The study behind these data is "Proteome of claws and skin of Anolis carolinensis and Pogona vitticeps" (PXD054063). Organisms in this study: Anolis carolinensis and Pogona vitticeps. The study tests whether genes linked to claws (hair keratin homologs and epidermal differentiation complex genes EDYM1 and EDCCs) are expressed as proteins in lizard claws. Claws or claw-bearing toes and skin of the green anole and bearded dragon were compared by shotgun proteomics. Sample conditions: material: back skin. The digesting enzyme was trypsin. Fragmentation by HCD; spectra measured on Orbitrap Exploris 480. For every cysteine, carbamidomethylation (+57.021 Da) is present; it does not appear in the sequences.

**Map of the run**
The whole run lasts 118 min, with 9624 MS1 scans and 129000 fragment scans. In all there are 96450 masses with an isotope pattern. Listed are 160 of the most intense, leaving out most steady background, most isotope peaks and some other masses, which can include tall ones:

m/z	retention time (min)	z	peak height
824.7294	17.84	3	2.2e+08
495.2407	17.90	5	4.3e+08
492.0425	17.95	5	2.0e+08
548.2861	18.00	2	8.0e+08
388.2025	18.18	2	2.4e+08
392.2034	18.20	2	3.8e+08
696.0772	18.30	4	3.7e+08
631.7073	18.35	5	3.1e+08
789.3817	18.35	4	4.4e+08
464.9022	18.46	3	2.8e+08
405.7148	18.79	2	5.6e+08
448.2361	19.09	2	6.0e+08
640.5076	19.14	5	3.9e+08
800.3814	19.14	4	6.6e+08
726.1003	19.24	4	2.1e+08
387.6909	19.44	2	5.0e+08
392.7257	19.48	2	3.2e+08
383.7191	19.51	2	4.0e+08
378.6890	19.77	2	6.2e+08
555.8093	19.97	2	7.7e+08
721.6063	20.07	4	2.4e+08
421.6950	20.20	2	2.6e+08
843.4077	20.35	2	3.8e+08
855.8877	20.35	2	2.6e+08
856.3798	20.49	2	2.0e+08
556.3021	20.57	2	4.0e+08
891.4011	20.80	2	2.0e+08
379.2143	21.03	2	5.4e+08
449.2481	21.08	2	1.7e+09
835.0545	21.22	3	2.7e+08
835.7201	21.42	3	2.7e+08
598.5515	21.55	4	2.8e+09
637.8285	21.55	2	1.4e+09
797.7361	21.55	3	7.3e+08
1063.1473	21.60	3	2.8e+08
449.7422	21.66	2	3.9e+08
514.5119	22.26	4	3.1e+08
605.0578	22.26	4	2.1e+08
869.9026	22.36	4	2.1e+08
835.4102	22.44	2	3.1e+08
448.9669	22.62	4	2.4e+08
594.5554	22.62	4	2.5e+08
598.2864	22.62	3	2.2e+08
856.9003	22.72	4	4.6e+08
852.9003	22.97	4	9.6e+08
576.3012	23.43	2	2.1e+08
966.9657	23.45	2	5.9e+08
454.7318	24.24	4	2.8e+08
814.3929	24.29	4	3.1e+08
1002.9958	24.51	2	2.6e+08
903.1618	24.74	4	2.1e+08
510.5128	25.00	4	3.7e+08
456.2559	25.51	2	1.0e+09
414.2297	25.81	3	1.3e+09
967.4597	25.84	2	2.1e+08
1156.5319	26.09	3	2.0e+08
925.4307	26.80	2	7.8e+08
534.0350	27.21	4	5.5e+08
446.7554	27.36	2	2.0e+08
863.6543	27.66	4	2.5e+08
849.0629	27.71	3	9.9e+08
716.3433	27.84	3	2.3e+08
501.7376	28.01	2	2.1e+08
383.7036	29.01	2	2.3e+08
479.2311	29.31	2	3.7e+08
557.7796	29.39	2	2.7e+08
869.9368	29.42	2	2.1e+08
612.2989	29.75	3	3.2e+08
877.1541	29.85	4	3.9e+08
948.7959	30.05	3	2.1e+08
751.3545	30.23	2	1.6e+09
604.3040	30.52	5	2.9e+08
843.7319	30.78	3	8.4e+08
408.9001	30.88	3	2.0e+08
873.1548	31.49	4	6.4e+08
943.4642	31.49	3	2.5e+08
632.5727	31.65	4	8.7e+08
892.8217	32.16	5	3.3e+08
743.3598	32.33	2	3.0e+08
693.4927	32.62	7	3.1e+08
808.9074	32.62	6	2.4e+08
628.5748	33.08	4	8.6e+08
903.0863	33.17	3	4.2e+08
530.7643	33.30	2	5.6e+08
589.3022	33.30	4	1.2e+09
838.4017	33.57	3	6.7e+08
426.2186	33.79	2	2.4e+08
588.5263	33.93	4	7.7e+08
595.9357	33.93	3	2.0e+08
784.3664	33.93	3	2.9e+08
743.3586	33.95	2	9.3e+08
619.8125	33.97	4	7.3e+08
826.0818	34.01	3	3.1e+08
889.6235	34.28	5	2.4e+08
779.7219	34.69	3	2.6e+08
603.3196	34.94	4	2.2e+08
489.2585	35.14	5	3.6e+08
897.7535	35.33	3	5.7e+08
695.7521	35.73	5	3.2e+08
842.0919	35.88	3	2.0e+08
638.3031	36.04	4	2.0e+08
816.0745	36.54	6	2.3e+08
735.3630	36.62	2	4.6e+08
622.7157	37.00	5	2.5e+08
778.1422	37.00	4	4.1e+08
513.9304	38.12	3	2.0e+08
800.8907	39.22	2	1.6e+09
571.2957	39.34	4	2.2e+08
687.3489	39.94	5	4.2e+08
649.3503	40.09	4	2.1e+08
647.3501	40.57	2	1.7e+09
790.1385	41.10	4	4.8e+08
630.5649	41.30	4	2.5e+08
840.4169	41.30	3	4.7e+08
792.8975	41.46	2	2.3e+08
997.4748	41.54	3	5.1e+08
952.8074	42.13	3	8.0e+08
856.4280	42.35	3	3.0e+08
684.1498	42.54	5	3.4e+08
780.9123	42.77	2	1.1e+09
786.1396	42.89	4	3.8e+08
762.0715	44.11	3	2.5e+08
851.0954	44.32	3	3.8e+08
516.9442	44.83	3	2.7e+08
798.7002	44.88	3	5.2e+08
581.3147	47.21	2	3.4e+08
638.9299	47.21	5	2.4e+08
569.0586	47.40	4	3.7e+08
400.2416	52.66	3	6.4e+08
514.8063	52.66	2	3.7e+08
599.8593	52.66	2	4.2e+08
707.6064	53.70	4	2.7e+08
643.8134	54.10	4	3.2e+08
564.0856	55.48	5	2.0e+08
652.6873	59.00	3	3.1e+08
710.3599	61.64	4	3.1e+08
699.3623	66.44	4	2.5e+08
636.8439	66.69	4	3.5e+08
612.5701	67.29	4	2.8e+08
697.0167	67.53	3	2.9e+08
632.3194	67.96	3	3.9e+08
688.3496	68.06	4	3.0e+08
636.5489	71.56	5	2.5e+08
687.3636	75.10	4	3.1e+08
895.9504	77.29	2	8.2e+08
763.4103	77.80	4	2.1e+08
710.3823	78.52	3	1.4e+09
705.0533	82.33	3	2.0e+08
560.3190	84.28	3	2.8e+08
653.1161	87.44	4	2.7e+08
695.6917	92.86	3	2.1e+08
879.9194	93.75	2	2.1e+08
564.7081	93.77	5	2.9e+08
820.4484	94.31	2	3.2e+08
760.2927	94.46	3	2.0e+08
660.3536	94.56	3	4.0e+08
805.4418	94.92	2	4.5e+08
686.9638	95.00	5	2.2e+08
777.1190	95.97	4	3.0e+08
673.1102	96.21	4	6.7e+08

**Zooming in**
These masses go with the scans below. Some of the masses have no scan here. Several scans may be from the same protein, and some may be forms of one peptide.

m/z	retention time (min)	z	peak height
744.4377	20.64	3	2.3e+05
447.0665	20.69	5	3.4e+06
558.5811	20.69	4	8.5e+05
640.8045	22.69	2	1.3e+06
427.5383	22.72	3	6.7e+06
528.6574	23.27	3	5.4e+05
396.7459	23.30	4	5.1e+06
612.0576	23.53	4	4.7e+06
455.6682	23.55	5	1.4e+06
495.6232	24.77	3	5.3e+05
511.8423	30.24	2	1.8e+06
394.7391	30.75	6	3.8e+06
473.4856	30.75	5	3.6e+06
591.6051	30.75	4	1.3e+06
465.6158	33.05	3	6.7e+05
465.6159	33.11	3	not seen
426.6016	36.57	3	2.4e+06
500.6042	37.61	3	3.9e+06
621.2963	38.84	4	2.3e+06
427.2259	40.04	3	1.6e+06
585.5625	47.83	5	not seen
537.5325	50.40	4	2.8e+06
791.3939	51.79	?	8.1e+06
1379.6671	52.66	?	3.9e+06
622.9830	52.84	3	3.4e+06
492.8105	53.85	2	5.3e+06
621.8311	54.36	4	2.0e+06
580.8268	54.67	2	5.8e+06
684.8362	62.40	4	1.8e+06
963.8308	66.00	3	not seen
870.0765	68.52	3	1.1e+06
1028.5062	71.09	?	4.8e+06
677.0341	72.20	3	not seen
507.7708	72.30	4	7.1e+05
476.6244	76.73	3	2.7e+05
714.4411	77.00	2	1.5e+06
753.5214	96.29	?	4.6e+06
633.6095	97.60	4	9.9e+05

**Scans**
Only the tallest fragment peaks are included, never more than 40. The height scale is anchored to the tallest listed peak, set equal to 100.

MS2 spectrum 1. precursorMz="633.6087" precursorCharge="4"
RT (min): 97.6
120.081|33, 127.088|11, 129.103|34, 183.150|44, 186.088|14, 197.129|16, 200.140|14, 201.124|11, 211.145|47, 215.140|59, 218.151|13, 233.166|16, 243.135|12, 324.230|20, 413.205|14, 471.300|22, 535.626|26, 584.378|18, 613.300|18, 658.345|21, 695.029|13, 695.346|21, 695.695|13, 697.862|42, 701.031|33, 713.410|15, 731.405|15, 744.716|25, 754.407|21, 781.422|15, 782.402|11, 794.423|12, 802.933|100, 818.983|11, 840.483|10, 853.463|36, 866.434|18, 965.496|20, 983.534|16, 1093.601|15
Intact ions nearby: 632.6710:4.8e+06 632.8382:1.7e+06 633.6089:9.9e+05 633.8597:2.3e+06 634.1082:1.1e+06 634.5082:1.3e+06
Fragment matches: 218.151 y(2) | 866.434 y(7) | 965.496 y(8) | 1093.601 y(9) | 697.862 y(12)(2+) | 754.407 y(13)(2+) | 802.933 y(14)(2+) | 535.626 y(14)(3+) | 853.463 y(15)(2+) | 983.534 y(17)(2+) | 731.405 y(19)(3+) | 243.135 b(2) | 129.103 y(1)-H2O | 200.140 y(2)-H2O | 201.124 y(2)-NH3 | 794.423 y(14)-NH3(2+) | 215.140 a(2) | 183.150 internal LP-CO | 211.145 internal LP | 324.230 internal LPL | 413.205 internal PLSD | 471.300 internal PLIF | 120.081 F immonium
Shortlist:
- ELPLIFITPLSDVKVFEKDEAK (0.99)
Source protein: Titin (TTN, A0ABM5EUM0)

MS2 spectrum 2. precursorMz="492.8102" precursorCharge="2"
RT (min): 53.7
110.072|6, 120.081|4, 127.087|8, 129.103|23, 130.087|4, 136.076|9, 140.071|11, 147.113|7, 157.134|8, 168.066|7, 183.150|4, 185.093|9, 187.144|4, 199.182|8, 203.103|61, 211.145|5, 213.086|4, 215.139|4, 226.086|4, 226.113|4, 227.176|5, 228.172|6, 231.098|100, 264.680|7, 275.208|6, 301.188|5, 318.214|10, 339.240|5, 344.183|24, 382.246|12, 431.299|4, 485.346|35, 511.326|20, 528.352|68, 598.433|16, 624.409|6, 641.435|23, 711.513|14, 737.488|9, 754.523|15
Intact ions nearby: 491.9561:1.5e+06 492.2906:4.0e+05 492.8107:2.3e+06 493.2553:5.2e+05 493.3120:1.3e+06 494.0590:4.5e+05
Fragment matches: 147.113 y(1) | 318.214 y(2) | 431.299 y(3) | 528.352 y(4) | 264.680 y(4)(2+) | 641.435 y(5) | 754.523 y(6) | 231.098 b(2) | 344.183 b(3) | 129.103 y(1)-H2O | 130.087 y(1)-NH3 | 301.188 y(2)-NH3 | 511.326 y(4)-NH3 | 624.409 y(5)-NH3 | 737.488 y(6)-NH3 | 213.086 b(2)-H2O | 203.103 a(2) | 183.150 internal LP-CO | 199.182 internal IL-CO | 211.145 internal LP | 227.176 internal IL | 382.246 internal PLK[+43.0058]
Shortlist:
- TEILPLK[+43.0058]K (0.90)
Source protein: Titin (TTN, A0ABM5EUM0)

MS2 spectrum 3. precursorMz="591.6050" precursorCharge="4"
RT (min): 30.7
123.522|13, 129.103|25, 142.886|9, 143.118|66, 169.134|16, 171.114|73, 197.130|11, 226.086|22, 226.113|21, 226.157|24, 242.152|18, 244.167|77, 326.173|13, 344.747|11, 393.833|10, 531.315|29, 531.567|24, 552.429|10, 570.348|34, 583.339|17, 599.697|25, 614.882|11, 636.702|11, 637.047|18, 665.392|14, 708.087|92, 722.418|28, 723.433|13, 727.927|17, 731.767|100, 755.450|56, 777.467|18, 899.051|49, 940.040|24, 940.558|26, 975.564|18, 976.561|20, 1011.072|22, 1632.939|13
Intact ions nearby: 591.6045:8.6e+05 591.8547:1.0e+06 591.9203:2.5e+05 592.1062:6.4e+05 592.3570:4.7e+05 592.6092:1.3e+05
Fragment matches: 244.167 y(2) | 531.315 y(10)(2+) | 722.418 y(13)(2+) | 899.051 y(16)(2+) | 599.697 y(16)(3+) | 708.087 y(19)(3+) | 731.767 y(20)(3+) | 755.450 y(21)(3+) | 171.114 b(2) | 242.152 b(3) | 1011.072 b(19)(2+) | 129.103 y(1)-H2O | 226.157 y(2)-H2O | 665.392 y(12)-NH3(2+) | 777.467 y(14)-H2O(2+) | 143.118 a(2) | 169.134 internal PV-CO | 197.130 internal PV | 326.173 internal PVE
Shortlist:
- VAAPVEPKKPERPPAKVPEVPK (0.90)
Source protein: Titin (TTN, A0ABM5EUM0)

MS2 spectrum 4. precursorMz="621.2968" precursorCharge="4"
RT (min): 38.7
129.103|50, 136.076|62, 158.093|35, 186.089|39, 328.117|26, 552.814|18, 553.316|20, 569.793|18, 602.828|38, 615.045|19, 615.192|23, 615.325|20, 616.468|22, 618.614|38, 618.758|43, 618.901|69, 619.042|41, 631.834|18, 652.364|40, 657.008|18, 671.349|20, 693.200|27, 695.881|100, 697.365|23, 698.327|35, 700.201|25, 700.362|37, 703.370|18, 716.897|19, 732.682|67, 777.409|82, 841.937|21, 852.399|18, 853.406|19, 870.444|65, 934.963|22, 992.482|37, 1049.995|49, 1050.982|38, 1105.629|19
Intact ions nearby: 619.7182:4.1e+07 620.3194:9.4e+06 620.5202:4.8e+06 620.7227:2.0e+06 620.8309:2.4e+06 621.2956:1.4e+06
Fragment matches: 602.828 y(10)(2+) | 652.364 y(11)(2+) | 695.881 y(12)(2+) | 777.409 y(13)(2+) | 841.937 y(14)(2+) | 870.444 y(15)(2+) | 934.963 y(16)(2+) | 992.482 y(17)(2+) | 1049.995 y(18)(2+) | 732.682 y(19)(3+) | 186.089 b(2) | 129.103 y(1)-H2O | 158.093 a(2) | 328.117 internal PDD | 136.076 Y immonium
Shortlist:
- NATPDDEGEYSVEVEGRRYPAK (0.99)
Source protein: Titin (TTN, A0ABM5EUM0)

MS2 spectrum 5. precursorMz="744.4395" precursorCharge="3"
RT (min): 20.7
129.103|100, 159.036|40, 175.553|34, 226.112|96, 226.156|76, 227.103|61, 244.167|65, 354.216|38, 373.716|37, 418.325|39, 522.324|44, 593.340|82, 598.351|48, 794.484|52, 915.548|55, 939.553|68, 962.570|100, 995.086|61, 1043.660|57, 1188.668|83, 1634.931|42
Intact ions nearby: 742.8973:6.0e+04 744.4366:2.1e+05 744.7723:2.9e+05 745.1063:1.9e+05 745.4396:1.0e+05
Fragment matches: 244.167 y(2) | 598.351 y(5) | 794.484 y(7) | 962.570 y(9) | 1188.668 y(11) | 939.553 y(18)(2+) | 226.156 b(2) | 354.216 b(3) | 593.340 b(6) | 915.548 b(9) | 522.324 b(10)(2+) | 129.103 y(1)-H2O | 227.103 internal PE
Shortlist:
- KPQPAAPPKKPEPAPVPEKPK (0.90)
Source protein: Titin (TTN, A0ABM5EUM0)

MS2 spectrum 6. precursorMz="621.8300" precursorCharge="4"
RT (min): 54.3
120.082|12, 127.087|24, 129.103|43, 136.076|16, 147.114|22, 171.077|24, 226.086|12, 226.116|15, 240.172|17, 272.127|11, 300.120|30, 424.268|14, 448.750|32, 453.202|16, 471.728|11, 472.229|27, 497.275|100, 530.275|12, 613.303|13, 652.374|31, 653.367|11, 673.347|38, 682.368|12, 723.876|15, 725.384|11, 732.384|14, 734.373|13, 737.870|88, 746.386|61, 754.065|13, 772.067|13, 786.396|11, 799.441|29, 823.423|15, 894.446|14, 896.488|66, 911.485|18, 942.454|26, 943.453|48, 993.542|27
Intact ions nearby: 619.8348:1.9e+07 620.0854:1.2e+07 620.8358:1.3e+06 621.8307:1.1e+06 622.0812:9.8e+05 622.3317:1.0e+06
Fragment matches: 147.114 y(1) | 652.374 y(5) | 799.441 y(6) | 896.488 y(7) | 448.750 y(7)(2+) | 993.542 y(8) | 497.275 y(8)(2+) | 911.485 b(9) | 746.386 b(14)(2+) | 530.275 b(15)(3+) | 129.103 y(1)-H2O | 424.268 b(3)-NH3 | 894.446 b(9)-NH3 | 673.347 b(13)-NH3(2+) | 737.870 b(14)-NH3(2+) | 786.396 b(15)-NH3(2+) | 453.202 internal PPEE | 120.082 F immonium | 136.076 Y immonium
Shortlist:
- K[+43.0058]LRPGSGGDKPPEEPPFTYQLK (0.25)
- [+43.0058]-KLRPGSGGDKPPEEPPFTYQLK (0.05)
The site of the modification is ambiguous.
Source protein: Titin (TTN, A0ABM5EUM0), if the peptide is right

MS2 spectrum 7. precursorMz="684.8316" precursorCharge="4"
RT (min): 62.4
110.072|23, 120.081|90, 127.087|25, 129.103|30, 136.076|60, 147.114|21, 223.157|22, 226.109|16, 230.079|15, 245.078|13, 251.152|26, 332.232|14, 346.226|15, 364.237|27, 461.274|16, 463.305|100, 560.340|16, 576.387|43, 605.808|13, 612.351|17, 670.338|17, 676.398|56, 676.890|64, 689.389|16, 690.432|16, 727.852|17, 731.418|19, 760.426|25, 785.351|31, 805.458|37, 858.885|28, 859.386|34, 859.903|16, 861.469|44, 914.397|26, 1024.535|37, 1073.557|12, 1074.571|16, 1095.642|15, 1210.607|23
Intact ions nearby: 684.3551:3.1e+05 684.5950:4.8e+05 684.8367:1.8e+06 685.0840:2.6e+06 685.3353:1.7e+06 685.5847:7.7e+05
Fragment matches: 147.114 y(1) | 332.232 y(3) | 461.274 y(4) | 560.340 y(5) | 689.389 y(6) | 760.426 y(7) | 861.469 y(8) | 1024.535 y(9) | 1210.607 y(11) | 605.808 y(11)(2+) | 670.338 y(12)(2+) | 727.852 y(13)(2+) | 785.351 y(14)(2+) | 858.885 y(15)(2+) | 251.152 b(2) | 364.237 b(3) | 463.305 b(4) | 576.387 b(5) | 690.432 b(6) | 805.458 b(7) | 129.103 y(1)-H2O | 914.397 y(16)-NH3(2+) | 346.226 b(3)-H2O | 223.157 a(2) | 230.079 internal ND | 245.078 internal DE | 110.072 H immonium | 120.081 F immonium | 136.076 Y immonium | 859.386 y(15)(2+) 13C
Shortlist:
- HILVINDSQFDDEGEYTAEVEGKK (0.99)
Source protein: Titin (TTN, A0ABM5EUM0)

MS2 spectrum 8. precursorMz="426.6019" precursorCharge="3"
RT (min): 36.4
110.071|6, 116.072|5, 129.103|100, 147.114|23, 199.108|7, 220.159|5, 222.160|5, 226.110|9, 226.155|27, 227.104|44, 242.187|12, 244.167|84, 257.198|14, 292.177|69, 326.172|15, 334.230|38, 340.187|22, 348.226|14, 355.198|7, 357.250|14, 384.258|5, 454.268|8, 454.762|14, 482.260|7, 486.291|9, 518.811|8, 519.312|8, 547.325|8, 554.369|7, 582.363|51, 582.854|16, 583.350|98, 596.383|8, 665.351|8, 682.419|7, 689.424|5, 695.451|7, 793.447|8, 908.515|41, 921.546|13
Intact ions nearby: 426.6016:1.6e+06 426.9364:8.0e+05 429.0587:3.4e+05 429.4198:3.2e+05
Fragment matches: 147.114 y(1) | 244.167 y(2) | 357.250 y(3) | 486.291 y(4) | 583.350 y(5) | 292.177 y(5)(2+) | 682.419 y(6) | 908.515 y(8) | 454.762 y(8)(2+) | 518.811 y(9)(2+) | 582.854 y(10)(2+) | 242.187 b(2) | 596.383 b(5) | 695.451 b(6) | 348.226 b(6)(2+) | 921.546 b(8) | 129.103 y(1)-H2O | 226.155 y(2)-H2O | 793.447 y(7)-H2O | 199.108 internal PE-CO | 227.104 internal PE | 257.198 internal KK | 326.172 internal PEV | 340.187 internal PEI | 355.198 internal KPE | 454.268 internal KPEV | 665.351 internal PEVPEI | 519.312 y(9)(2+) 13C
Shortlist:
- IKKPEVPEIPK (0.99)
Source protein: Titin (TTN, A0ABM5EUM0)

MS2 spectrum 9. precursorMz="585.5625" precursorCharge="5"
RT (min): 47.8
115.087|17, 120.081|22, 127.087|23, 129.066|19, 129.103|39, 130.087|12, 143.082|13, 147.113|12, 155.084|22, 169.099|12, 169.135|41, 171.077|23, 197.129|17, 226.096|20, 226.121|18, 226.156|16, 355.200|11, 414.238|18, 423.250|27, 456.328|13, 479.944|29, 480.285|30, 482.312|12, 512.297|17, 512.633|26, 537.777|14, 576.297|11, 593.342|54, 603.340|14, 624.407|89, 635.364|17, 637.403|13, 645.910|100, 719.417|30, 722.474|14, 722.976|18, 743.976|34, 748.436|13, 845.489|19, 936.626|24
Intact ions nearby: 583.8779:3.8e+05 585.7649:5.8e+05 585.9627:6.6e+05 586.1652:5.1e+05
Fragment matches: 147.113 y(1) | 936.626 y(8) | 645.910 y(11)(2+) | 743.976 y(13)(2+) | 226.156 b(2) | 593.342 b(6) | 635.364 b(12)(2+) | 719.417 b(14)(2+) | 479.944 b(14)(3+) | 512.297 b(15)(3+) | 129.103 y(1)-H2O | 130.087 y(1)-NH3 | 637.403 y(11)-NH3(2+) | 169.099 b(3)-NH3(2+) | 355.200 internal KPE | 512.633 b(15)(3+) 13C
Shortlist:
- KPQPAAPPKKPEPAPVPEKPK[+43.0058]LVPVLK (0.35)
Source protein: Titin (TTN, A0ABM5EUM0), if the peptide is right

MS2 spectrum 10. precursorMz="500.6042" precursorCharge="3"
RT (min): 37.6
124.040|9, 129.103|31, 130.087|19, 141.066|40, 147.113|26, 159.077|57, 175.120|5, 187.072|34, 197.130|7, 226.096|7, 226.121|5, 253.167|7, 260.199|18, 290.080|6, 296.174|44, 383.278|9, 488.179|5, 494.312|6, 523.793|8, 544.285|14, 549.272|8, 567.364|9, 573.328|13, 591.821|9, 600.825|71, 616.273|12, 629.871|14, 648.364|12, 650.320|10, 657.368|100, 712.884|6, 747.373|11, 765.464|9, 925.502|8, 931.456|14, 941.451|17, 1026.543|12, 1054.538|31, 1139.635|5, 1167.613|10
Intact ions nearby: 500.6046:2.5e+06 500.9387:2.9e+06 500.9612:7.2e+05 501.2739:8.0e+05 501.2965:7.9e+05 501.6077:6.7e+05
Fragment matches: 147.113 y(1) | 260.199 y(2) | 549.272 y(4) | 650.320 y(5) | 747.373 y(6) | 931.456 y(8) | 544.285 y(9)(2+) | 600.825 y(10)(2+) | 657.368 y(11)(2+) | 187.072 b(2) | 129.103 y(1)-H2O | 130.087 y(1)-NH3 | 591.821 y(10)-H2O(2+) | 648.364 y(11)-H2O(2+) | 712.884 y(12)-H2O(2+) | 159.077 a(2) | 290.080 internal CE | 383.278 internal ILR | 488.179 internal PTCE
Shortlist:
- GEILRPSPTCEIK (0.99)
Source protein: Titin (TTN, A0ABM5EUM0)

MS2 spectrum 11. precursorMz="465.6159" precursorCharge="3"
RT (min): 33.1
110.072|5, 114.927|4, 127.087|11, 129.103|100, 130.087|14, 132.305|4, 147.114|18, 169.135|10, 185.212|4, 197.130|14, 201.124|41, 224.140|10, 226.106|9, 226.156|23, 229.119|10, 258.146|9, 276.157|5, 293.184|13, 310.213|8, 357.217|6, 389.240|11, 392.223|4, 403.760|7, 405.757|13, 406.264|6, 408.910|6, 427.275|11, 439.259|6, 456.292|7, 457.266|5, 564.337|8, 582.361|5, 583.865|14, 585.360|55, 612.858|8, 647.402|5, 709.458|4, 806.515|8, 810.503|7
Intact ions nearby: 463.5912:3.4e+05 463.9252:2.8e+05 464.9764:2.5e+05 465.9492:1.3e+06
Fragment matches: 147.114 y(1) | 276.157 y(2) | 389.240 y(3) | 585.360 y(5) | 293.184 y(5)(2+) | 810.503 y(7) | 405.757 y(7)(2+) | 583.865 y(10)(2+) | 427.275 y(11)(3+) | 229.119 b(2) | 357.217 b(3) | 129.103 y(1)-H2O | 130.087 y(1)-NH3 | 258.146 y(2)-H2O | 439.259 b(4)-NH3 | 201.124 a(2) | 169.135 internal PV-CO | 197.130 internal PV | 226.156 internal PK | 310.213 internal PVI
Shortlist:
- DLKVEPKPVIEK (0.99)
Source protein: Titin (TTN, A0ABM5EUM0)

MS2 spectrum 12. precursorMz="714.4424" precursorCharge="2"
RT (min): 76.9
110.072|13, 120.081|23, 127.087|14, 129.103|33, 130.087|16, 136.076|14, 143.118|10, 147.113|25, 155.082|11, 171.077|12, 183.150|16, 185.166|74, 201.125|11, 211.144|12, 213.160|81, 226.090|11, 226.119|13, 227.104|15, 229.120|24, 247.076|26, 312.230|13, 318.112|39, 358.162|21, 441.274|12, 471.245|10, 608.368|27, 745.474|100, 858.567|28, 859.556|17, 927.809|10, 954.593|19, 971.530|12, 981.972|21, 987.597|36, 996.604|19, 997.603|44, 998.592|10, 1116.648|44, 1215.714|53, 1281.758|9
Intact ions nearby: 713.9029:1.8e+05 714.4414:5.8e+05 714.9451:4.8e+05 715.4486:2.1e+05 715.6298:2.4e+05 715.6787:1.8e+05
Fragment matches: 147.113 y(1) | 745.474 y(6) | 858.567 y(7) | 987.597 y(8) | 1116.648 y(9) | 1215.714 y(10) | 608.368 y(10)(2+) | 213.160 b(2) | 312.230 b(3) | 441.274 b(4) | 1281.758 b(11) | 129.103 y(1)-H2O | 130.087 y(1)-NH3 | 185.166 a(2) | 183.150 internal LP-CO | 201.125 internal VE-CO | 211.144 internal LP | 229.120 internal VE | 358.162 internal VEE | 471.245 internal VEEL | 120.081 F immonium
Shortlist:
- LVVEELPVRFVK (0.99)
Source protein: Titin (TTN, A0ABM5EUM0)

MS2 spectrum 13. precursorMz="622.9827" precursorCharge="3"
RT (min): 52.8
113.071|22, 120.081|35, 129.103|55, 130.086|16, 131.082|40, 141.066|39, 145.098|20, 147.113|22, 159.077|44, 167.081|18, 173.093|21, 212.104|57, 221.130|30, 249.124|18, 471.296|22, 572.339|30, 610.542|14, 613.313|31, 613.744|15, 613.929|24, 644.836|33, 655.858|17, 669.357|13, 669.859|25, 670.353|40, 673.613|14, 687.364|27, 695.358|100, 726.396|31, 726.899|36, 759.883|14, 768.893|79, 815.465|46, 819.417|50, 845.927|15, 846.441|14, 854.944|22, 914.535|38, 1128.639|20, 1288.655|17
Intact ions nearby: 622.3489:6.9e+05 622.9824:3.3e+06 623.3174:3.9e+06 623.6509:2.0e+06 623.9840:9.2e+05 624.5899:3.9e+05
Fragment matches: 147.113 y(1) | 471.296 y(4) | 572.339 y(5) | 687.364 y(6) | 815.465 y(7) | 914.535 y(8) | 1128.639 y(10) | 1288.655 y(11) | 644.836 y(11)(2+) | 695.358 y(12)(2+) | 768.893 y(13)(2+) | 819.417 y(14)(2+) | 159.077 b(2) | 129.103 y(1)-H2O | 130.086 y(1)-NH3 | 669.357 y(6)-H2O | 759.883 y(13)-H2O(2+) | 845.927 y(15)-H2O(2+) | 141.066 b(2)-H2O | 212.104 b(3)-H2O | 131.082 a(2) | 145.098 internal TA-CO | 173.093 internal TA | 221.130 internal TF-CO | 249.124 internal TF | 120.081 F immonium
Shortlist:
- GTATFTCDVVKDTPNIK (0.99)
Source protein: Titin (TTN, A0ABM5EUM0)

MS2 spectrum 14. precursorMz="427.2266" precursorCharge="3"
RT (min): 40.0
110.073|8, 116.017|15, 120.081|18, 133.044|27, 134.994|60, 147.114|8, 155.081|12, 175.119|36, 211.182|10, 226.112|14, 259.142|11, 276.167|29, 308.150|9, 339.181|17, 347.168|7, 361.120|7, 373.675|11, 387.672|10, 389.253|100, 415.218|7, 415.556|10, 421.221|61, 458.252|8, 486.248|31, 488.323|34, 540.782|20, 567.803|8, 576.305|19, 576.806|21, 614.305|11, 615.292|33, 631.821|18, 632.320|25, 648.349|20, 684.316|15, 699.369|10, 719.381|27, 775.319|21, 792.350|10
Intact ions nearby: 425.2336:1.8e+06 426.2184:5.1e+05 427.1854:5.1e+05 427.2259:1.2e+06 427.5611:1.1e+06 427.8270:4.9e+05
Fragment matches: 175.119 y(1) | 276.167 y(2) | 389.253 y(3) | 488.323 y(4) | 648.349 y(5) | 540.782 y(8)(2+) | 576.305 y(9)(2+) | 632.320 b(5) | 792.350 b(6) | 259.142 y(2)-NH3 | 339.181 b(3)-NH3 | 486.248 b(4)-NH3 | 614.305 b(5)-H2O | 615.292 b(5)-NH3 | 308.150 b(5)-NH3(2+) | 775.319 b(6)-NH3 | 387.672 b(6)-H2O(2+) | 421.221 p-H2O(3+) | 120.081 F immonium | 133.044 C(cam) immonium | 576.806 y(9)(2+) 13C
Shortlist:
- QARFECVLTR (0.99)
Source protein: Titin (TTN, A0ABM5EUM0)

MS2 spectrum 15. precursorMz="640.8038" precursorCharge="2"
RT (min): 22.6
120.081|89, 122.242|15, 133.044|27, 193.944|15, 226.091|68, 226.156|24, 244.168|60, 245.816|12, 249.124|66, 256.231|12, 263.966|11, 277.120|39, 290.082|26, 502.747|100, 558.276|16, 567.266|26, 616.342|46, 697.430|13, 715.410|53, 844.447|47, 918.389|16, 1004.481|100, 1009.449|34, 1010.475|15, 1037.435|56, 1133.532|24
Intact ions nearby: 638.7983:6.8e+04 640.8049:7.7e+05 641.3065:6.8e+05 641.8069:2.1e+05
Fragment matches: 244.168 y(2) | 616.342 y(5) | 715.410 y(6) | 844.447 y(7) | 1004.481 y(8) | 502.747 y(8)(2+) | 1133.532 y(9) | 567.266 y(9)(2+) | 277.120 b(2) | 1037.435 b(8) | 226.156 y(2)-H2O | 249.124 a(2) | 290.082 internal EC | 120.081 F immonium | 133.044 C(cam) immonium
Shortlist:
- FECEVSREPK (0.99)
Source protein: Titin (TTN, A0ABM5EUM0)

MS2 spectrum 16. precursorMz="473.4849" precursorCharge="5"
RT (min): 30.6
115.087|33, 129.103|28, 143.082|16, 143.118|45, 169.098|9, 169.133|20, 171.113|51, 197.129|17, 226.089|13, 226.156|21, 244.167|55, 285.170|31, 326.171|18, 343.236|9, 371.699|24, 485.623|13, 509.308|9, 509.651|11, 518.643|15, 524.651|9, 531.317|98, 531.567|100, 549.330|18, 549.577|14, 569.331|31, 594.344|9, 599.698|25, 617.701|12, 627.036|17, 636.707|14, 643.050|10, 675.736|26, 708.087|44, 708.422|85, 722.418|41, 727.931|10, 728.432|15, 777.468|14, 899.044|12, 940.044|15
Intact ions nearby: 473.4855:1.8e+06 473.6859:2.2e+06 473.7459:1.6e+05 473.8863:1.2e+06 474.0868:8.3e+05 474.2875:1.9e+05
Same neutral mass as scan 3, in a different charge state and at about the same time. The peaks in common include scan 3's b(2), y(2), y(13)(2+), y(16)(2+), y(16)(3+) and y(19)(3+).
Fragment matches: 244.167 y(2) | 343.236 y(3) | 569.331 y(5) | 285.170 y(5)(2+) | 722.418 y(13)(2+) | 524.651 y(14)(3+) | 899.044 y(16)(2+) | 599.698 y(16)(3+) | 675.736 y(18)(3+) | 708.087 y(19)(3+) | 171.113 b(2) | 509.308 b(10)(2+) | 129.103 y(1)-H2O | 226.156 y(2)-H2O | 777.468 y(14)-H2O(2+) | 143.118 a(2) | 115.087 internal AA-CO | 143.082 internal AA | 169.098 internal AP | 169.133 internal PV-CO | 197.129 internal PV | 326.171 internal PVE | 708.422 y(19)(3+) 13C
Shortlist:
- VAAPVEPKKPERPPAKVPEVPK (0.99)
Source protein: Titin (TTN, A0ABM5EUM0)

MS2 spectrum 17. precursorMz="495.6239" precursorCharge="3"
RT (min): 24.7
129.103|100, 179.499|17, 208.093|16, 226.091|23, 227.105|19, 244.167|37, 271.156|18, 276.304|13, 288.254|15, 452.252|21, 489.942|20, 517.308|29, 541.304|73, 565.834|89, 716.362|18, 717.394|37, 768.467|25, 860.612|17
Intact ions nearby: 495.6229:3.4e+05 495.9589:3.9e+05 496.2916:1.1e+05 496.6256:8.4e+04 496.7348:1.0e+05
Fragment matches: 244.167 y(2) | 541.304 y(5) | 271.156 y(5)(2+) | 768.467 y(7) | 517.308 y(10)(2+) | 565.834 y(11)(2+) | 452.252 b(4) | 717.394 b(7) | 129.103 y(1)-H2O | 489.942 p-NH3(3+) | 227.105 internal PE
Shortlist:
- KPEPPPAKVPEAPK (0.90)
Source protein: Titin (TTN, A0ABM5EUM0)

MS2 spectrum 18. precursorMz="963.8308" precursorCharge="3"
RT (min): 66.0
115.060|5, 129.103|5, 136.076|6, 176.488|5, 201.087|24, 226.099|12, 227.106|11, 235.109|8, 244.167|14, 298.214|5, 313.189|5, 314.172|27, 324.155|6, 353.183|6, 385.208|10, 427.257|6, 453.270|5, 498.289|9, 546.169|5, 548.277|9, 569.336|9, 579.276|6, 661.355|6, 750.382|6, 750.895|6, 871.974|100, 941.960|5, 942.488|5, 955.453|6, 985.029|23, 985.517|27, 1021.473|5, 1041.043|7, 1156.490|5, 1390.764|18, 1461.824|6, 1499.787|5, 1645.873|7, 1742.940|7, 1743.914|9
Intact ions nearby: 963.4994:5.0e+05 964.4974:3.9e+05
Fragment matches: 244.167 y(2) | 569.336 y(5) | 1390.764 y(13) | 1645.873 y(16) | 1742.940 y(17) | 871.974 y(17)(2+) | 985.029 y(19)(2+) | 201.087 b(2) | 314.172 b(3) | 427.257 b(4) | 498.289 b(5) | 661.355 b(6) | 129.103 y(1)-H2O | 1041.043 y(20)-NH3(2+) | 227.106 internal EP | 235.109 internal AY | 298.214 internal ALI | 324.155 internal PEP | 353.183 internal PPSA | 579.276 internal PEPPSA | 136.076 Y immonium
Shortlist:
- EALIAYEEPEPPSAPEEPKVAAPVEPK via the M+2 peak (0.90)
Source protein: Titin (TTN, A0ABM5EUM0)

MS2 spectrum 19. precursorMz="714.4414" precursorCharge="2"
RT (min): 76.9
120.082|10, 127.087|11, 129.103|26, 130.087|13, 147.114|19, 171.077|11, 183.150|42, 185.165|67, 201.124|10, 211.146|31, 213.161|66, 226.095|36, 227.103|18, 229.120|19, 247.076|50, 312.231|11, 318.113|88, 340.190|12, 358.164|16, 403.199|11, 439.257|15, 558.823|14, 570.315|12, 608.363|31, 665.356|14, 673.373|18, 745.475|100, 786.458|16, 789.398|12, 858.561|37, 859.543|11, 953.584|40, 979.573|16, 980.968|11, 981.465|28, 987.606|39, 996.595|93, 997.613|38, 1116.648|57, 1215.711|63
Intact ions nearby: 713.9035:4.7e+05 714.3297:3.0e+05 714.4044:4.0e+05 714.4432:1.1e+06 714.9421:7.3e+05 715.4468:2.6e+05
Same precursor as scan 12 and at about the same time. Recurring here: that scan's b(3), y(1), y(6), y(7), y(8), y(9), y(10) and y(10)(2+).
Fragment matches: 147.114 y(1) | 745.475 y(6) | 858.561 y(7) | 987.606 y(8) | 1116.648 y(9) | 558.823 y(9)(2+) | 1215.711 y(10) | 608.363 y(10)(2+) | 213.161 b(2) | 312.231 b(3) | 570.315 b(5) | 129.103 y(1)-H2O | 130.087 y(1)-NH3 | 185.165 a(2) | 183.150 internal LP-CO | 201.124 internal VE-CO | 211.146 internal LP | 229.120 internal VE | 340.190 internal ELP | 358.164 internal VEE | 439.257 internal ELPV | 120.082 F immonium
Shortlist:
- LVVEELPVRFVK (0.99)
Source protein: Titin (TTN, A0ABM5EUM0)

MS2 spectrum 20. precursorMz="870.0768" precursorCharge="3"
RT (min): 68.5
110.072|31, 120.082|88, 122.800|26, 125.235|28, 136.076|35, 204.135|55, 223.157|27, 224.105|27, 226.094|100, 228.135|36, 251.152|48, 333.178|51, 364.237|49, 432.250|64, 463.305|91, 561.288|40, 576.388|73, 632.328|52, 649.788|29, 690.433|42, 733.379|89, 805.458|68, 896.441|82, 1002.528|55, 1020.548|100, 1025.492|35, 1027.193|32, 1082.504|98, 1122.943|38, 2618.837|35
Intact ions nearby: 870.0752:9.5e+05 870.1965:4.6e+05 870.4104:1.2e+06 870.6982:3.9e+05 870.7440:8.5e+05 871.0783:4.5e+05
Relative to scan 7, this peptide measures about 128.09 Da lighter. Recurring here: scan 7's b(2), b(3), b(4), b(5), b(6) and b(7). Shifted by that mass: that scan's y(4) to 333.178 (y(3) here), y(5) to 432.250 (y(4) here), y(6) to 561.288 (y(5) here), y(7) to 632.328 (y(6) here), y(8) to 733.379 (y(7) here).
Fragment matches: 204.135 y(2) | 333.178 y(3) | 432.250 y(4) | 561.288 y(5) | 632.328 y(6) | 733.379 y(7) | 896.441 y(8) | 1025.492 y(9) | 1082.504 y(10) | 251.152 b(2) | 364.237 b(3) | 463.305 b(4) | 576.388 b(5) | 690.433 b(6) | 805.458 b(7) | 1020.548 b(9) | 1002.528 b(9)-H2O | 223.157 a(2) | 228.135 internal IN | 110.072 H immonium | 120.082 F immonium | 136.076 Y immonium
Shortlist:
- HILVINDSQFDDEGEYTAEVEGK (0.99)
Source protein: Titin (TTN, A0ABM5EUM0)

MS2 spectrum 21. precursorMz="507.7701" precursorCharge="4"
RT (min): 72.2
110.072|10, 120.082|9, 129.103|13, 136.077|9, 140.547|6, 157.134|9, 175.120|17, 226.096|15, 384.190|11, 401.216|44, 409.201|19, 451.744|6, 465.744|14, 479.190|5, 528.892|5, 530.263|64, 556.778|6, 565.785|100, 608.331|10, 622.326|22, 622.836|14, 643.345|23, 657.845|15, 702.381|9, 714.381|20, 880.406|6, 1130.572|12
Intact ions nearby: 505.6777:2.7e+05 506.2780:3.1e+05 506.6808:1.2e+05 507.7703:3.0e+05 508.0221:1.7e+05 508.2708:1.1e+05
Fragment matches: 175.120 y(1) | 401.216 y(3) | 530.263 y(4) | 643.345 y(5) | 714.381 y(6) | 702.381 b(6) | 409.201 b(7)(2+) | 465.744 b(8)(2+) | 1130.572 b(10) | 565.785 b(10)(2+) | 622.326 b(11)(2+) | 657.845 b(12)(2+) | 384.190 y(3)-NH3 | 556.778 b(10)-H2O(2+) | 110.072 H immonium
Shortlist:
- HISVHQDLEAIAALEPER (0.99)
Source protein: Titin (TTN, A0ABM5EUM0)

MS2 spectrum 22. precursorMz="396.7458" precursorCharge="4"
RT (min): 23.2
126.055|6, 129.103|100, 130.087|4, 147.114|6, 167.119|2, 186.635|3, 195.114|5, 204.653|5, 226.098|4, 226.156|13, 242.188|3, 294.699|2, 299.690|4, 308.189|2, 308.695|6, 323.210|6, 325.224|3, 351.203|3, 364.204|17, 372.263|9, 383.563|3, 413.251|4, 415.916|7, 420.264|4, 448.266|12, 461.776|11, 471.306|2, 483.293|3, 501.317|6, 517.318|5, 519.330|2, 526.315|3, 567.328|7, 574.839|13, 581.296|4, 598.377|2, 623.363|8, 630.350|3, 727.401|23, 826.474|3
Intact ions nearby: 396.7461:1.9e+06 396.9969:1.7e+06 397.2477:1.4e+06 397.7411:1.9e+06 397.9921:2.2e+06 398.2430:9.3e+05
Fragment matches: 147.114 y(1) | 372.263 y(3) | 186.635 y(3)(2+) | 630.350 y(5) | 727.401 y(6) | 364.204 y(6)(2+) | 826.474 y(7) | 526.315 y(9)(2+) | 574.839 y(10)(2+) | 383.563 y(10)(3+) | 623.363 y(11)(2+) | 415.916 y(11)(3+) | 448.266 y(12)(3+) | 242.188 b(2) | 129.103 y(1)-H2O | 130.087 y(1)-NH3 | 483.293 y(4)-H2O | 323.210 internal KPP | 325.224 internal PKV | 420.264 internal KPPP | 517.318 internal PPPPK | 519.330 internal PPPKV | 581.296 internal PEEPK
Shortlist:
- IKPPPPKVPEEPKK (0.99)
Source protein: Titin (TTN, A0ABM5EUM0)

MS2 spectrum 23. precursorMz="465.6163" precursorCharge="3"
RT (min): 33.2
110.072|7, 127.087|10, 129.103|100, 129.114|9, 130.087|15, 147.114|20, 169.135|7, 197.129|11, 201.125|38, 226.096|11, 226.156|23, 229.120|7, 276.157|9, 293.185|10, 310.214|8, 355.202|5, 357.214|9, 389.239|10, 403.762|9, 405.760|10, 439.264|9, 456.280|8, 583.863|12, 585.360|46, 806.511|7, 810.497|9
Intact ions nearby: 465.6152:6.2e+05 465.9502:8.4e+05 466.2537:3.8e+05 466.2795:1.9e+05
The same precursor as scan 11 and at about the same time. Recurring here: that scan's y(1), y(2), y(3), y(5), y(5)(2+), y(7), y(7)(2+) and y(10)(2+).
Fragment matches: 147.114 y(1) | 276.157 y(2) | 389.239 y(3) | 585.360 y(5) | 293.185 y(5)(2+) | 810.497 y(7) | 405.760 y(7)(2+) | 583.863 y(10)(2+) | 229.120 b(2) | 357.214 b(3) | 456.280 b(4) | 129.103 y(1)-H2O | 130.087 y(1)-NH3 | 439.264 b(4)-NH3 | 201.125 a(2) | 169.135 internal PV-CO | 197.129 internal PV | 226.156 internal PK | 310.214 internal PVI
Shortlist:
- DLKVEPKPVIEK (0.99)
Source protein: Titin (TTN, A0ABM5EUM0)

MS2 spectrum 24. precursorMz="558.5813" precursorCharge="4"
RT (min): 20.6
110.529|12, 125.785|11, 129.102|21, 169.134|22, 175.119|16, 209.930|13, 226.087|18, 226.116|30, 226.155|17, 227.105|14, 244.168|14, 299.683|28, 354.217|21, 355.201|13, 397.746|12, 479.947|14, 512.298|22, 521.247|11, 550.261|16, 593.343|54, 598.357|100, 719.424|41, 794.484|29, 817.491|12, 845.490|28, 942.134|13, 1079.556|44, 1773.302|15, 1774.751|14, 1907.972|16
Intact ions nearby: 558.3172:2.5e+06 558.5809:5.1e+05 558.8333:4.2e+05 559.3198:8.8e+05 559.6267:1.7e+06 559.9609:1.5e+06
The same neutral mass as scan 5, in a different charge state and at about the same time. The peaks in common include scan 5's b(2), b(3), b(6), y(2), y(5) and y(7).
Fragment matches: 244.168 y(2) | 598.357 y(5) | 299.683 y(5)(2+) | 794.484 y(7) | 397.746 y(7)(2+) | 226.155 b(2) | 354.217 b(3) | 593.343 b(6) | 719.424 b(14)(2+) | 479.947 b(14)(3+) | 512.298 b(15)(3+) | 817.491 b(16)(2+) | 129.102 y(1)-H2O | 227.105 internal PE | 355.201 internal KPE
Shortlist:
- KPQPAAPPKKPEPAPVPEKPK (0.90)
Source protein: Titin (TTN, A0ABM5EUM0)

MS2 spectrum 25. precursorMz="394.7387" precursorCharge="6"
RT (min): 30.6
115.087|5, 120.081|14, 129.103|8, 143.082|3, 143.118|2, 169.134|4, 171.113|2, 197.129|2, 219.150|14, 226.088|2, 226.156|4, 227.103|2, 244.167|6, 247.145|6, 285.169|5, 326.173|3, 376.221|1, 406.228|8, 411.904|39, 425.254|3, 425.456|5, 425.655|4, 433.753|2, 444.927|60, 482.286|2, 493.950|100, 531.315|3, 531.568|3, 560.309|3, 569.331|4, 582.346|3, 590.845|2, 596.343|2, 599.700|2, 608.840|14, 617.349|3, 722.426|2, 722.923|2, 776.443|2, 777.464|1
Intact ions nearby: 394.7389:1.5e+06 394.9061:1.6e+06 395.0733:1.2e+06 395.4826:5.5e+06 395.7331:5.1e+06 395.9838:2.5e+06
The same neutral mass as scan 16, at another charge and at about the same time. Shared peaks include scan 16's b(2), y(2), y(5), y(5)(2+), y(13)(2+) and y(16)(3+).
Fragment matches: 244.167 y(2) | 569.331 y(5) | 285.169 y(5)(2+) | 722.426 y(13)(2+) | 599.700 y(16)(3+) | 171.113 b(2) | 129.103 y(1)-H2O | 226.156 y(2)-H2O | 777.464 y(14)-H2O(2+) | 143.118 a(2) | 722.923 y(13)(2+) 13C
Shortlist:
- VAAPVEPKKPERPPAKVPEVPK (0.90)
Source protein: Titin (TTN, A0ABM5EUM0)

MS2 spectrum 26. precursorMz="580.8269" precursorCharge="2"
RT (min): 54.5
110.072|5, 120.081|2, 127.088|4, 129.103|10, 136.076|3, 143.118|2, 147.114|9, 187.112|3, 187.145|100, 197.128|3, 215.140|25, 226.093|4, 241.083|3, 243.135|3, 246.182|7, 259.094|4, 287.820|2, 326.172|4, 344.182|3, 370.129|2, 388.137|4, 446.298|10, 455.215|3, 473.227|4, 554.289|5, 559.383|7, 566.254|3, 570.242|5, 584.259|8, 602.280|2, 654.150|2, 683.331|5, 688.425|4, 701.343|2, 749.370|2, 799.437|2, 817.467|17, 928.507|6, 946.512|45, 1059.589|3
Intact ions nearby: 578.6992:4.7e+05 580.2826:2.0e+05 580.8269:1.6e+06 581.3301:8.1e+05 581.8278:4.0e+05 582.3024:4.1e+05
Fragment matches: 147.114 y(1) | 246.182 y(2) | 446.298 y(4) | 559.383 y(5) | 688.425 y(6) | 817.467 y(7) | 946.512 y(8) | 1059.589 y(9) | 215.140 b(2) | 344.182 b(3) | 473.227 b(4) | 129.103 y(1)-H2O | 928.507 y(8)-H2O | 197.128 b(2)-H2O | 326.172 b(3)-H2O | 455.215 b(4)-H2O | 584.259 b(5)-H2O | 187.145 a(2) | 241.083 internal EE-H2O | 243.135 internal LE | 259.094 internal EE | 388.137 internal EEE
Shortlist:
- TLEEEITVVK (0.99)
Source protein: Titin (TTN, A0ABM5EUM0)

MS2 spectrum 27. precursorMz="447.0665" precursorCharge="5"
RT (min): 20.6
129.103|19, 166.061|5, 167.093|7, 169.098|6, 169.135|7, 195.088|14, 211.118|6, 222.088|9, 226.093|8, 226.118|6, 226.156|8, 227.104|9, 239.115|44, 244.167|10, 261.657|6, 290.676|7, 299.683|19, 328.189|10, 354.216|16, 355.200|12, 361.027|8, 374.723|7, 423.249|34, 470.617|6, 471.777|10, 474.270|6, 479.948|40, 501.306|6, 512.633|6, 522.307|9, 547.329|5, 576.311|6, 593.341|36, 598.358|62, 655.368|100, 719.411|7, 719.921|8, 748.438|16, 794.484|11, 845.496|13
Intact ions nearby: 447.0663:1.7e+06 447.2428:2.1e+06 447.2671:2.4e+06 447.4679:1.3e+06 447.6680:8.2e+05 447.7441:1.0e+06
The same neutral mass as scan 24, at another charge and at about the same time. Recurring here: scan 24's b(3), b(6), b(14)(2+), b(14)(3+), y(2), y(5), y(5)(2+) and y(7).
Fragment matches: 244.167 y(2) | 501.306 y(4) | 598.358 y(5) | 299.683 y(5)(2+) | 794.484 y(7) | 226.156 b(2) | 354.216 b(3) | 522.307 b(5) | 261.657 b(5)(2+) | 593.341 b(6) | 719.411 b(14)(2+) | 479.948 b(14)(3+) | 129.103 y(1)-H2O | 290.676 y(5)-H2O(2+) | 169.098 b(3)-NH3(2+) | 576.311 b(6)-NH3 | 355.200 internal KPE
Shortlist:
- KPQPAAPPKKPEPAPVPEKPK (0.90)
Source protein: Titin (TTN, A0ABM5EUM0)

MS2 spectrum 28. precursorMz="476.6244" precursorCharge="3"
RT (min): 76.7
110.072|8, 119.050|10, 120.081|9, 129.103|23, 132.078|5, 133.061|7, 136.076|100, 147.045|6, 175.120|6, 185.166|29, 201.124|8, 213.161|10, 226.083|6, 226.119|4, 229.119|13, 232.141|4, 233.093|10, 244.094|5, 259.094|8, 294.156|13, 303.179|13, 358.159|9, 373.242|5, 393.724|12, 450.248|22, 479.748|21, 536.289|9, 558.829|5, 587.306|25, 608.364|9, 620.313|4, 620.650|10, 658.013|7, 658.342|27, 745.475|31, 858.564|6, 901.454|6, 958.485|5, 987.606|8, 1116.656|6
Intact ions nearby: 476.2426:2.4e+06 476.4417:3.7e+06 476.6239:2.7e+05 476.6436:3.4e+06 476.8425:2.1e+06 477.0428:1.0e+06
Same neutral mass as scan 19, in a different charge state and at about the same time. The peaks in common include that scan's b(2), y(6), y(7), y(8), y(9), y(9)(2+) and y(10)(2+).
Fragment matches: 745.475 y(6) | 373.242 y(6)(2+) | 858.564 y(7) | 987.606 y(8) | 1116.656 y(9) | 558.829 y(9)(2+) | 608.364 y(10)(2+) | 213.161 b(2) | 129.103 y(1)-H2O | 185.166 a(2) | 120.081 F immonium
Shortlist:
- LVVEELPVRFVK (0.90)
Source protein: Titin (TTN, A0ABM5EUM0)

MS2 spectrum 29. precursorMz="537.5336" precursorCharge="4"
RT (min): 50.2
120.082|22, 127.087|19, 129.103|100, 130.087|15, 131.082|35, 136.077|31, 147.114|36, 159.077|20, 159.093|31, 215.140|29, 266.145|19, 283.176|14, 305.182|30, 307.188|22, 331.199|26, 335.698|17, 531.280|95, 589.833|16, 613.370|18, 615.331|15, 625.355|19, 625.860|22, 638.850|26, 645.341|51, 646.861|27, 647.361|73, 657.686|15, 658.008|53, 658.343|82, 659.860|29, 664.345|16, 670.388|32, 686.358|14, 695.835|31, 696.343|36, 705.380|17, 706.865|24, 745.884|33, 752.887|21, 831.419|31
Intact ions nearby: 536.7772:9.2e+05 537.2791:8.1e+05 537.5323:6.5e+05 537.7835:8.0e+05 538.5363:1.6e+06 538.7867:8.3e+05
Fragment matches: 147.114 y(1) | 305.182 y(3) | 531.280 y(5) | 266.145 y(5)(2+) | 659.860 y(11)(2+) | 745.884 y(13)(2+) | 159.077 b(2) | 695.835 b(12)(2+) | 129.103 y(1)-H2O | 130.087 y(1)-NH3 | 131.082 a(2) | 120.082 F immonium
Shortlist:
- GTQELKGDERFEIIPEGTK (0.90)
Source protein: Titin (TTN, A0ABM5EUM0)

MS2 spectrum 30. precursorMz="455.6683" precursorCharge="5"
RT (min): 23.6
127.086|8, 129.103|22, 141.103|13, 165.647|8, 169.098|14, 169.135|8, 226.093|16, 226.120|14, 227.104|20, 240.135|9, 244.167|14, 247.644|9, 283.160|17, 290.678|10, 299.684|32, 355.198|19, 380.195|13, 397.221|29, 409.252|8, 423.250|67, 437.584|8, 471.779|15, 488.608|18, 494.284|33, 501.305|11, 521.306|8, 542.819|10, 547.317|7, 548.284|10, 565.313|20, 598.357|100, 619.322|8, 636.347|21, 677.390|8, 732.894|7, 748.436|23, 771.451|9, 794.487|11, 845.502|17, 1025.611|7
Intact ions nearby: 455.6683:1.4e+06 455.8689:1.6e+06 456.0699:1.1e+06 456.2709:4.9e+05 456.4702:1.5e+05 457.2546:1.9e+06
Fragment matches: 244.167 y(2) | 501.305 y(4) | 598.357 y(5) | 299.684 y(5)(2+) | 794.487 y(7) | 771.451 y(14)(2+) | 397.221 b(3) | 247.644 b(4)(2+) | 565.313 b(5) | 283.160 b(5)(2+) | 636.347 b(6) | 494.284 b(14)(3+) | 129.103 y(1)-H2O | 290.678 y(5)-H2O(2+) | 380.195 b(3)-NH3 | 548.284 b(5)-NH3 | 619.322 b(6)-NH3 | 141.103 internal PA-CO | 169.098 internal PA | 226.120 internal PQ | 227.104 internal PE | 240.135 internal PAA | 355.198 internal KPE
Shortlist:
- K[+43.0058]PQPAAPPKKPEPAPVPEKPK (0.30)
- [+43.0058]-KPQPAAPPKKPEPAPVPEKPK (0.05)
The site of the modification is ambiguous.
Source protein: Titin (TTN, A0ABM5EUM0), if the peptide is right

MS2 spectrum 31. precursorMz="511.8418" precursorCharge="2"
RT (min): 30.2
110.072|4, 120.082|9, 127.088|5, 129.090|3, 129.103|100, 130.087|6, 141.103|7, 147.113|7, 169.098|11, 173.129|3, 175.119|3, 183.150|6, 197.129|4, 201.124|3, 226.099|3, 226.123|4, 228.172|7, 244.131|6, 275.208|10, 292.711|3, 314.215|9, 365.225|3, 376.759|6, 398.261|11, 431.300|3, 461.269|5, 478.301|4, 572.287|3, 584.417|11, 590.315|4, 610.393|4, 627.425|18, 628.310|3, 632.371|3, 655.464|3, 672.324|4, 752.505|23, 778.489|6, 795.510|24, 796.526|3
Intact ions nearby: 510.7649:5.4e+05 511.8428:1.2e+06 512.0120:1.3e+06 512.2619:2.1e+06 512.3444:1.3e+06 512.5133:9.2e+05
Fragment matches: 147.113 y(1) | 431.300 y(3) | 627.425 y(5) | 314.215 y(5)(2+) | 795.510 y(7) | 398.261 y(7)(2+) | 228.172 b(2) | 129.103 y(1)-H2O | 130.087 y(1)-NH3 | 610.393 y(5)-NH3 | 778.489 y(7)-NH3
Shortlist:
- KVPAPVLK[+43.0058]K (0.65)
Source protein: Titin (TTN, A0ABM5EUM0), if the peptide is right

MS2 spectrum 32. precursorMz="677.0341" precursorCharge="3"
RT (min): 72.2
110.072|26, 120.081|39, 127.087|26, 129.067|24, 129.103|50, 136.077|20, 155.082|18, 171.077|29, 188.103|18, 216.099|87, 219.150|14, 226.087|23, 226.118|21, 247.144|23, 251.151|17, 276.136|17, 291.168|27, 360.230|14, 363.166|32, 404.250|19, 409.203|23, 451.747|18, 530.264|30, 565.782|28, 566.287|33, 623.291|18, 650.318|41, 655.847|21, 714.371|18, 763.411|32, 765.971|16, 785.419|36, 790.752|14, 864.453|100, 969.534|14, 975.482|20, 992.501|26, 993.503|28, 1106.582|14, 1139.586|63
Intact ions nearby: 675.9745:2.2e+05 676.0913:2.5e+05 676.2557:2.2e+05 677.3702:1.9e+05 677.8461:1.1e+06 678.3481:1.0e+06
Fragment matches: 530.264 y(4) | 714.371 y(6) | 785.419 y(7) | 969.534 y(9) | 251.151 b(2) | 409.203 b(7)(2+) | 565.782 b(10)(2+) | 110.072 H immonium | 566.287 b(10)(2+) 13C
Shortlist:
- HISVHQDLEAIAALEPER via the M+1 peak (0.75)
Source protein: Titin (TTN, A0ABM5EUM0), if the peptide is right

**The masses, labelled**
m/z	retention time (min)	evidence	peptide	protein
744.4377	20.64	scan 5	KPQPAAPPKKPEPAPVPEKPK	TTN
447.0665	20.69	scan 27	KPQPAAPPKKPEPAPVPEKPK	TTN
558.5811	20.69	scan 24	KPQPAAPPKKPEPAPVPEKPK	TTN
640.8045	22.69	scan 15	FECEVSREPK	TTN
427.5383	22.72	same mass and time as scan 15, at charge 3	FECEVSREPK	TTN
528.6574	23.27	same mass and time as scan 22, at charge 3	IKPPPPKVPEEPKK	TTN
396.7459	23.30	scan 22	IKPPPPKVPEEPKK	TTN
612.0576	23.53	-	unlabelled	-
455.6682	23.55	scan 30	K[+43.0058]PQPAAPPKKPEPAPVPEKPK (only a guess)	TTN, if the peptide is right
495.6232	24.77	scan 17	KPEPPPAKVPEAPK	TTN
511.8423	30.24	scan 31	KVPAPVLK[+43.0058]K (uncertain)	TTN, if the peptide is right
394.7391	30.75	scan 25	VAAPVEPKKPERPPAKVPEVPK	TTN
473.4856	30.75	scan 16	VAAPVEPKKPERPPAKVPEVPK	TTN
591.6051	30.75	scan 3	VAAPVEPKKPERPPAKVPEVPK	TTN
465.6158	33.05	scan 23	DLKVEPKPVIEK	TTN
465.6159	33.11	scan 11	DLKVEPKPVIEK	TTN
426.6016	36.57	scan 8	IKKPEVPEIPK	TTN
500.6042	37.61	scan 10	GEILRPSPTCEIK	TTN
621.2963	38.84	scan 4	NATPDDEGEYSVEVEGRRYPAK	TTN
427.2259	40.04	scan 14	QARFECVLTR	TTN
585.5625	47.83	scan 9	KPQPAAPPKKPEPAPVPEKPK[+43.0058]LVPVLK (only a guess)	TTN, if the peptide is right
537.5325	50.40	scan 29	GTQELKGDERFEIIPEGTK	TTN
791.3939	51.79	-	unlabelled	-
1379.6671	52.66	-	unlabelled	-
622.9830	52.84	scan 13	GTATFTCDVVKDTPNIK	TTN
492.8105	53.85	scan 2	TEILPLK[+43.0058]K	TTN
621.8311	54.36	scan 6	K[+43.0058]LRPGSGGDKPPEEPPFTYQLK (only a guess)	TTN, if the peptide is right
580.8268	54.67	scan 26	TLEEEITVVK	TTN
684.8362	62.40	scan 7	HILVINDSQFDDEGEYTAEVEGKK	TTN
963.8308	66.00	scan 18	EALIAYEEPEPPSAPEEPKVAAPVEPK via the M+2 peak	TTN
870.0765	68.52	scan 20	HILVINDSQFDDEGEYTAEVEGK	TTN
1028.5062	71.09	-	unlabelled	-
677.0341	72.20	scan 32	HISVHQDLEAIAALEPER via the M+1 peak (uncertain)	TTN, if the peptide is right
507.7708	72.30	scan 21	HISVHQDLEAIAALEPER	TTN
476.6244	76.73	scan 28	LVVEELPVRFVK	TTN
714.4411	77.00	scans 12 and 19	LVVEELPVRFVK	TTN
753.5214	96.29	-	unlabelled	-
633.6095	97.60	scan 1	ELPLIFITPLSDVKVFEKDEAK	TTN

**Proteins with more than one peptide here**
- Scans 1, 2, 3, 4, 5, 7, 8, 10, 11, 12, 13, 14, 15, 16, 17, 18, 19, 20, 21, 22, 23, 24, 25, 26, 27, 28 and 29: 20 peptides of Titin (TTN, A0ABM5EUM0). These scans cover residues 12719-12739, 12786-12803, 12821-12861, 12877-12890, 12904-12917, 13043-13065, 13068-13075, 13278-13299, 13393-13409, 13440-13461, 13505-13517, 13574-13583, 13611-13634, 13909-13940 and 13947-13965 of its 35318 residues. Scans 6, 9, 30, 31 and 32 may belong here too.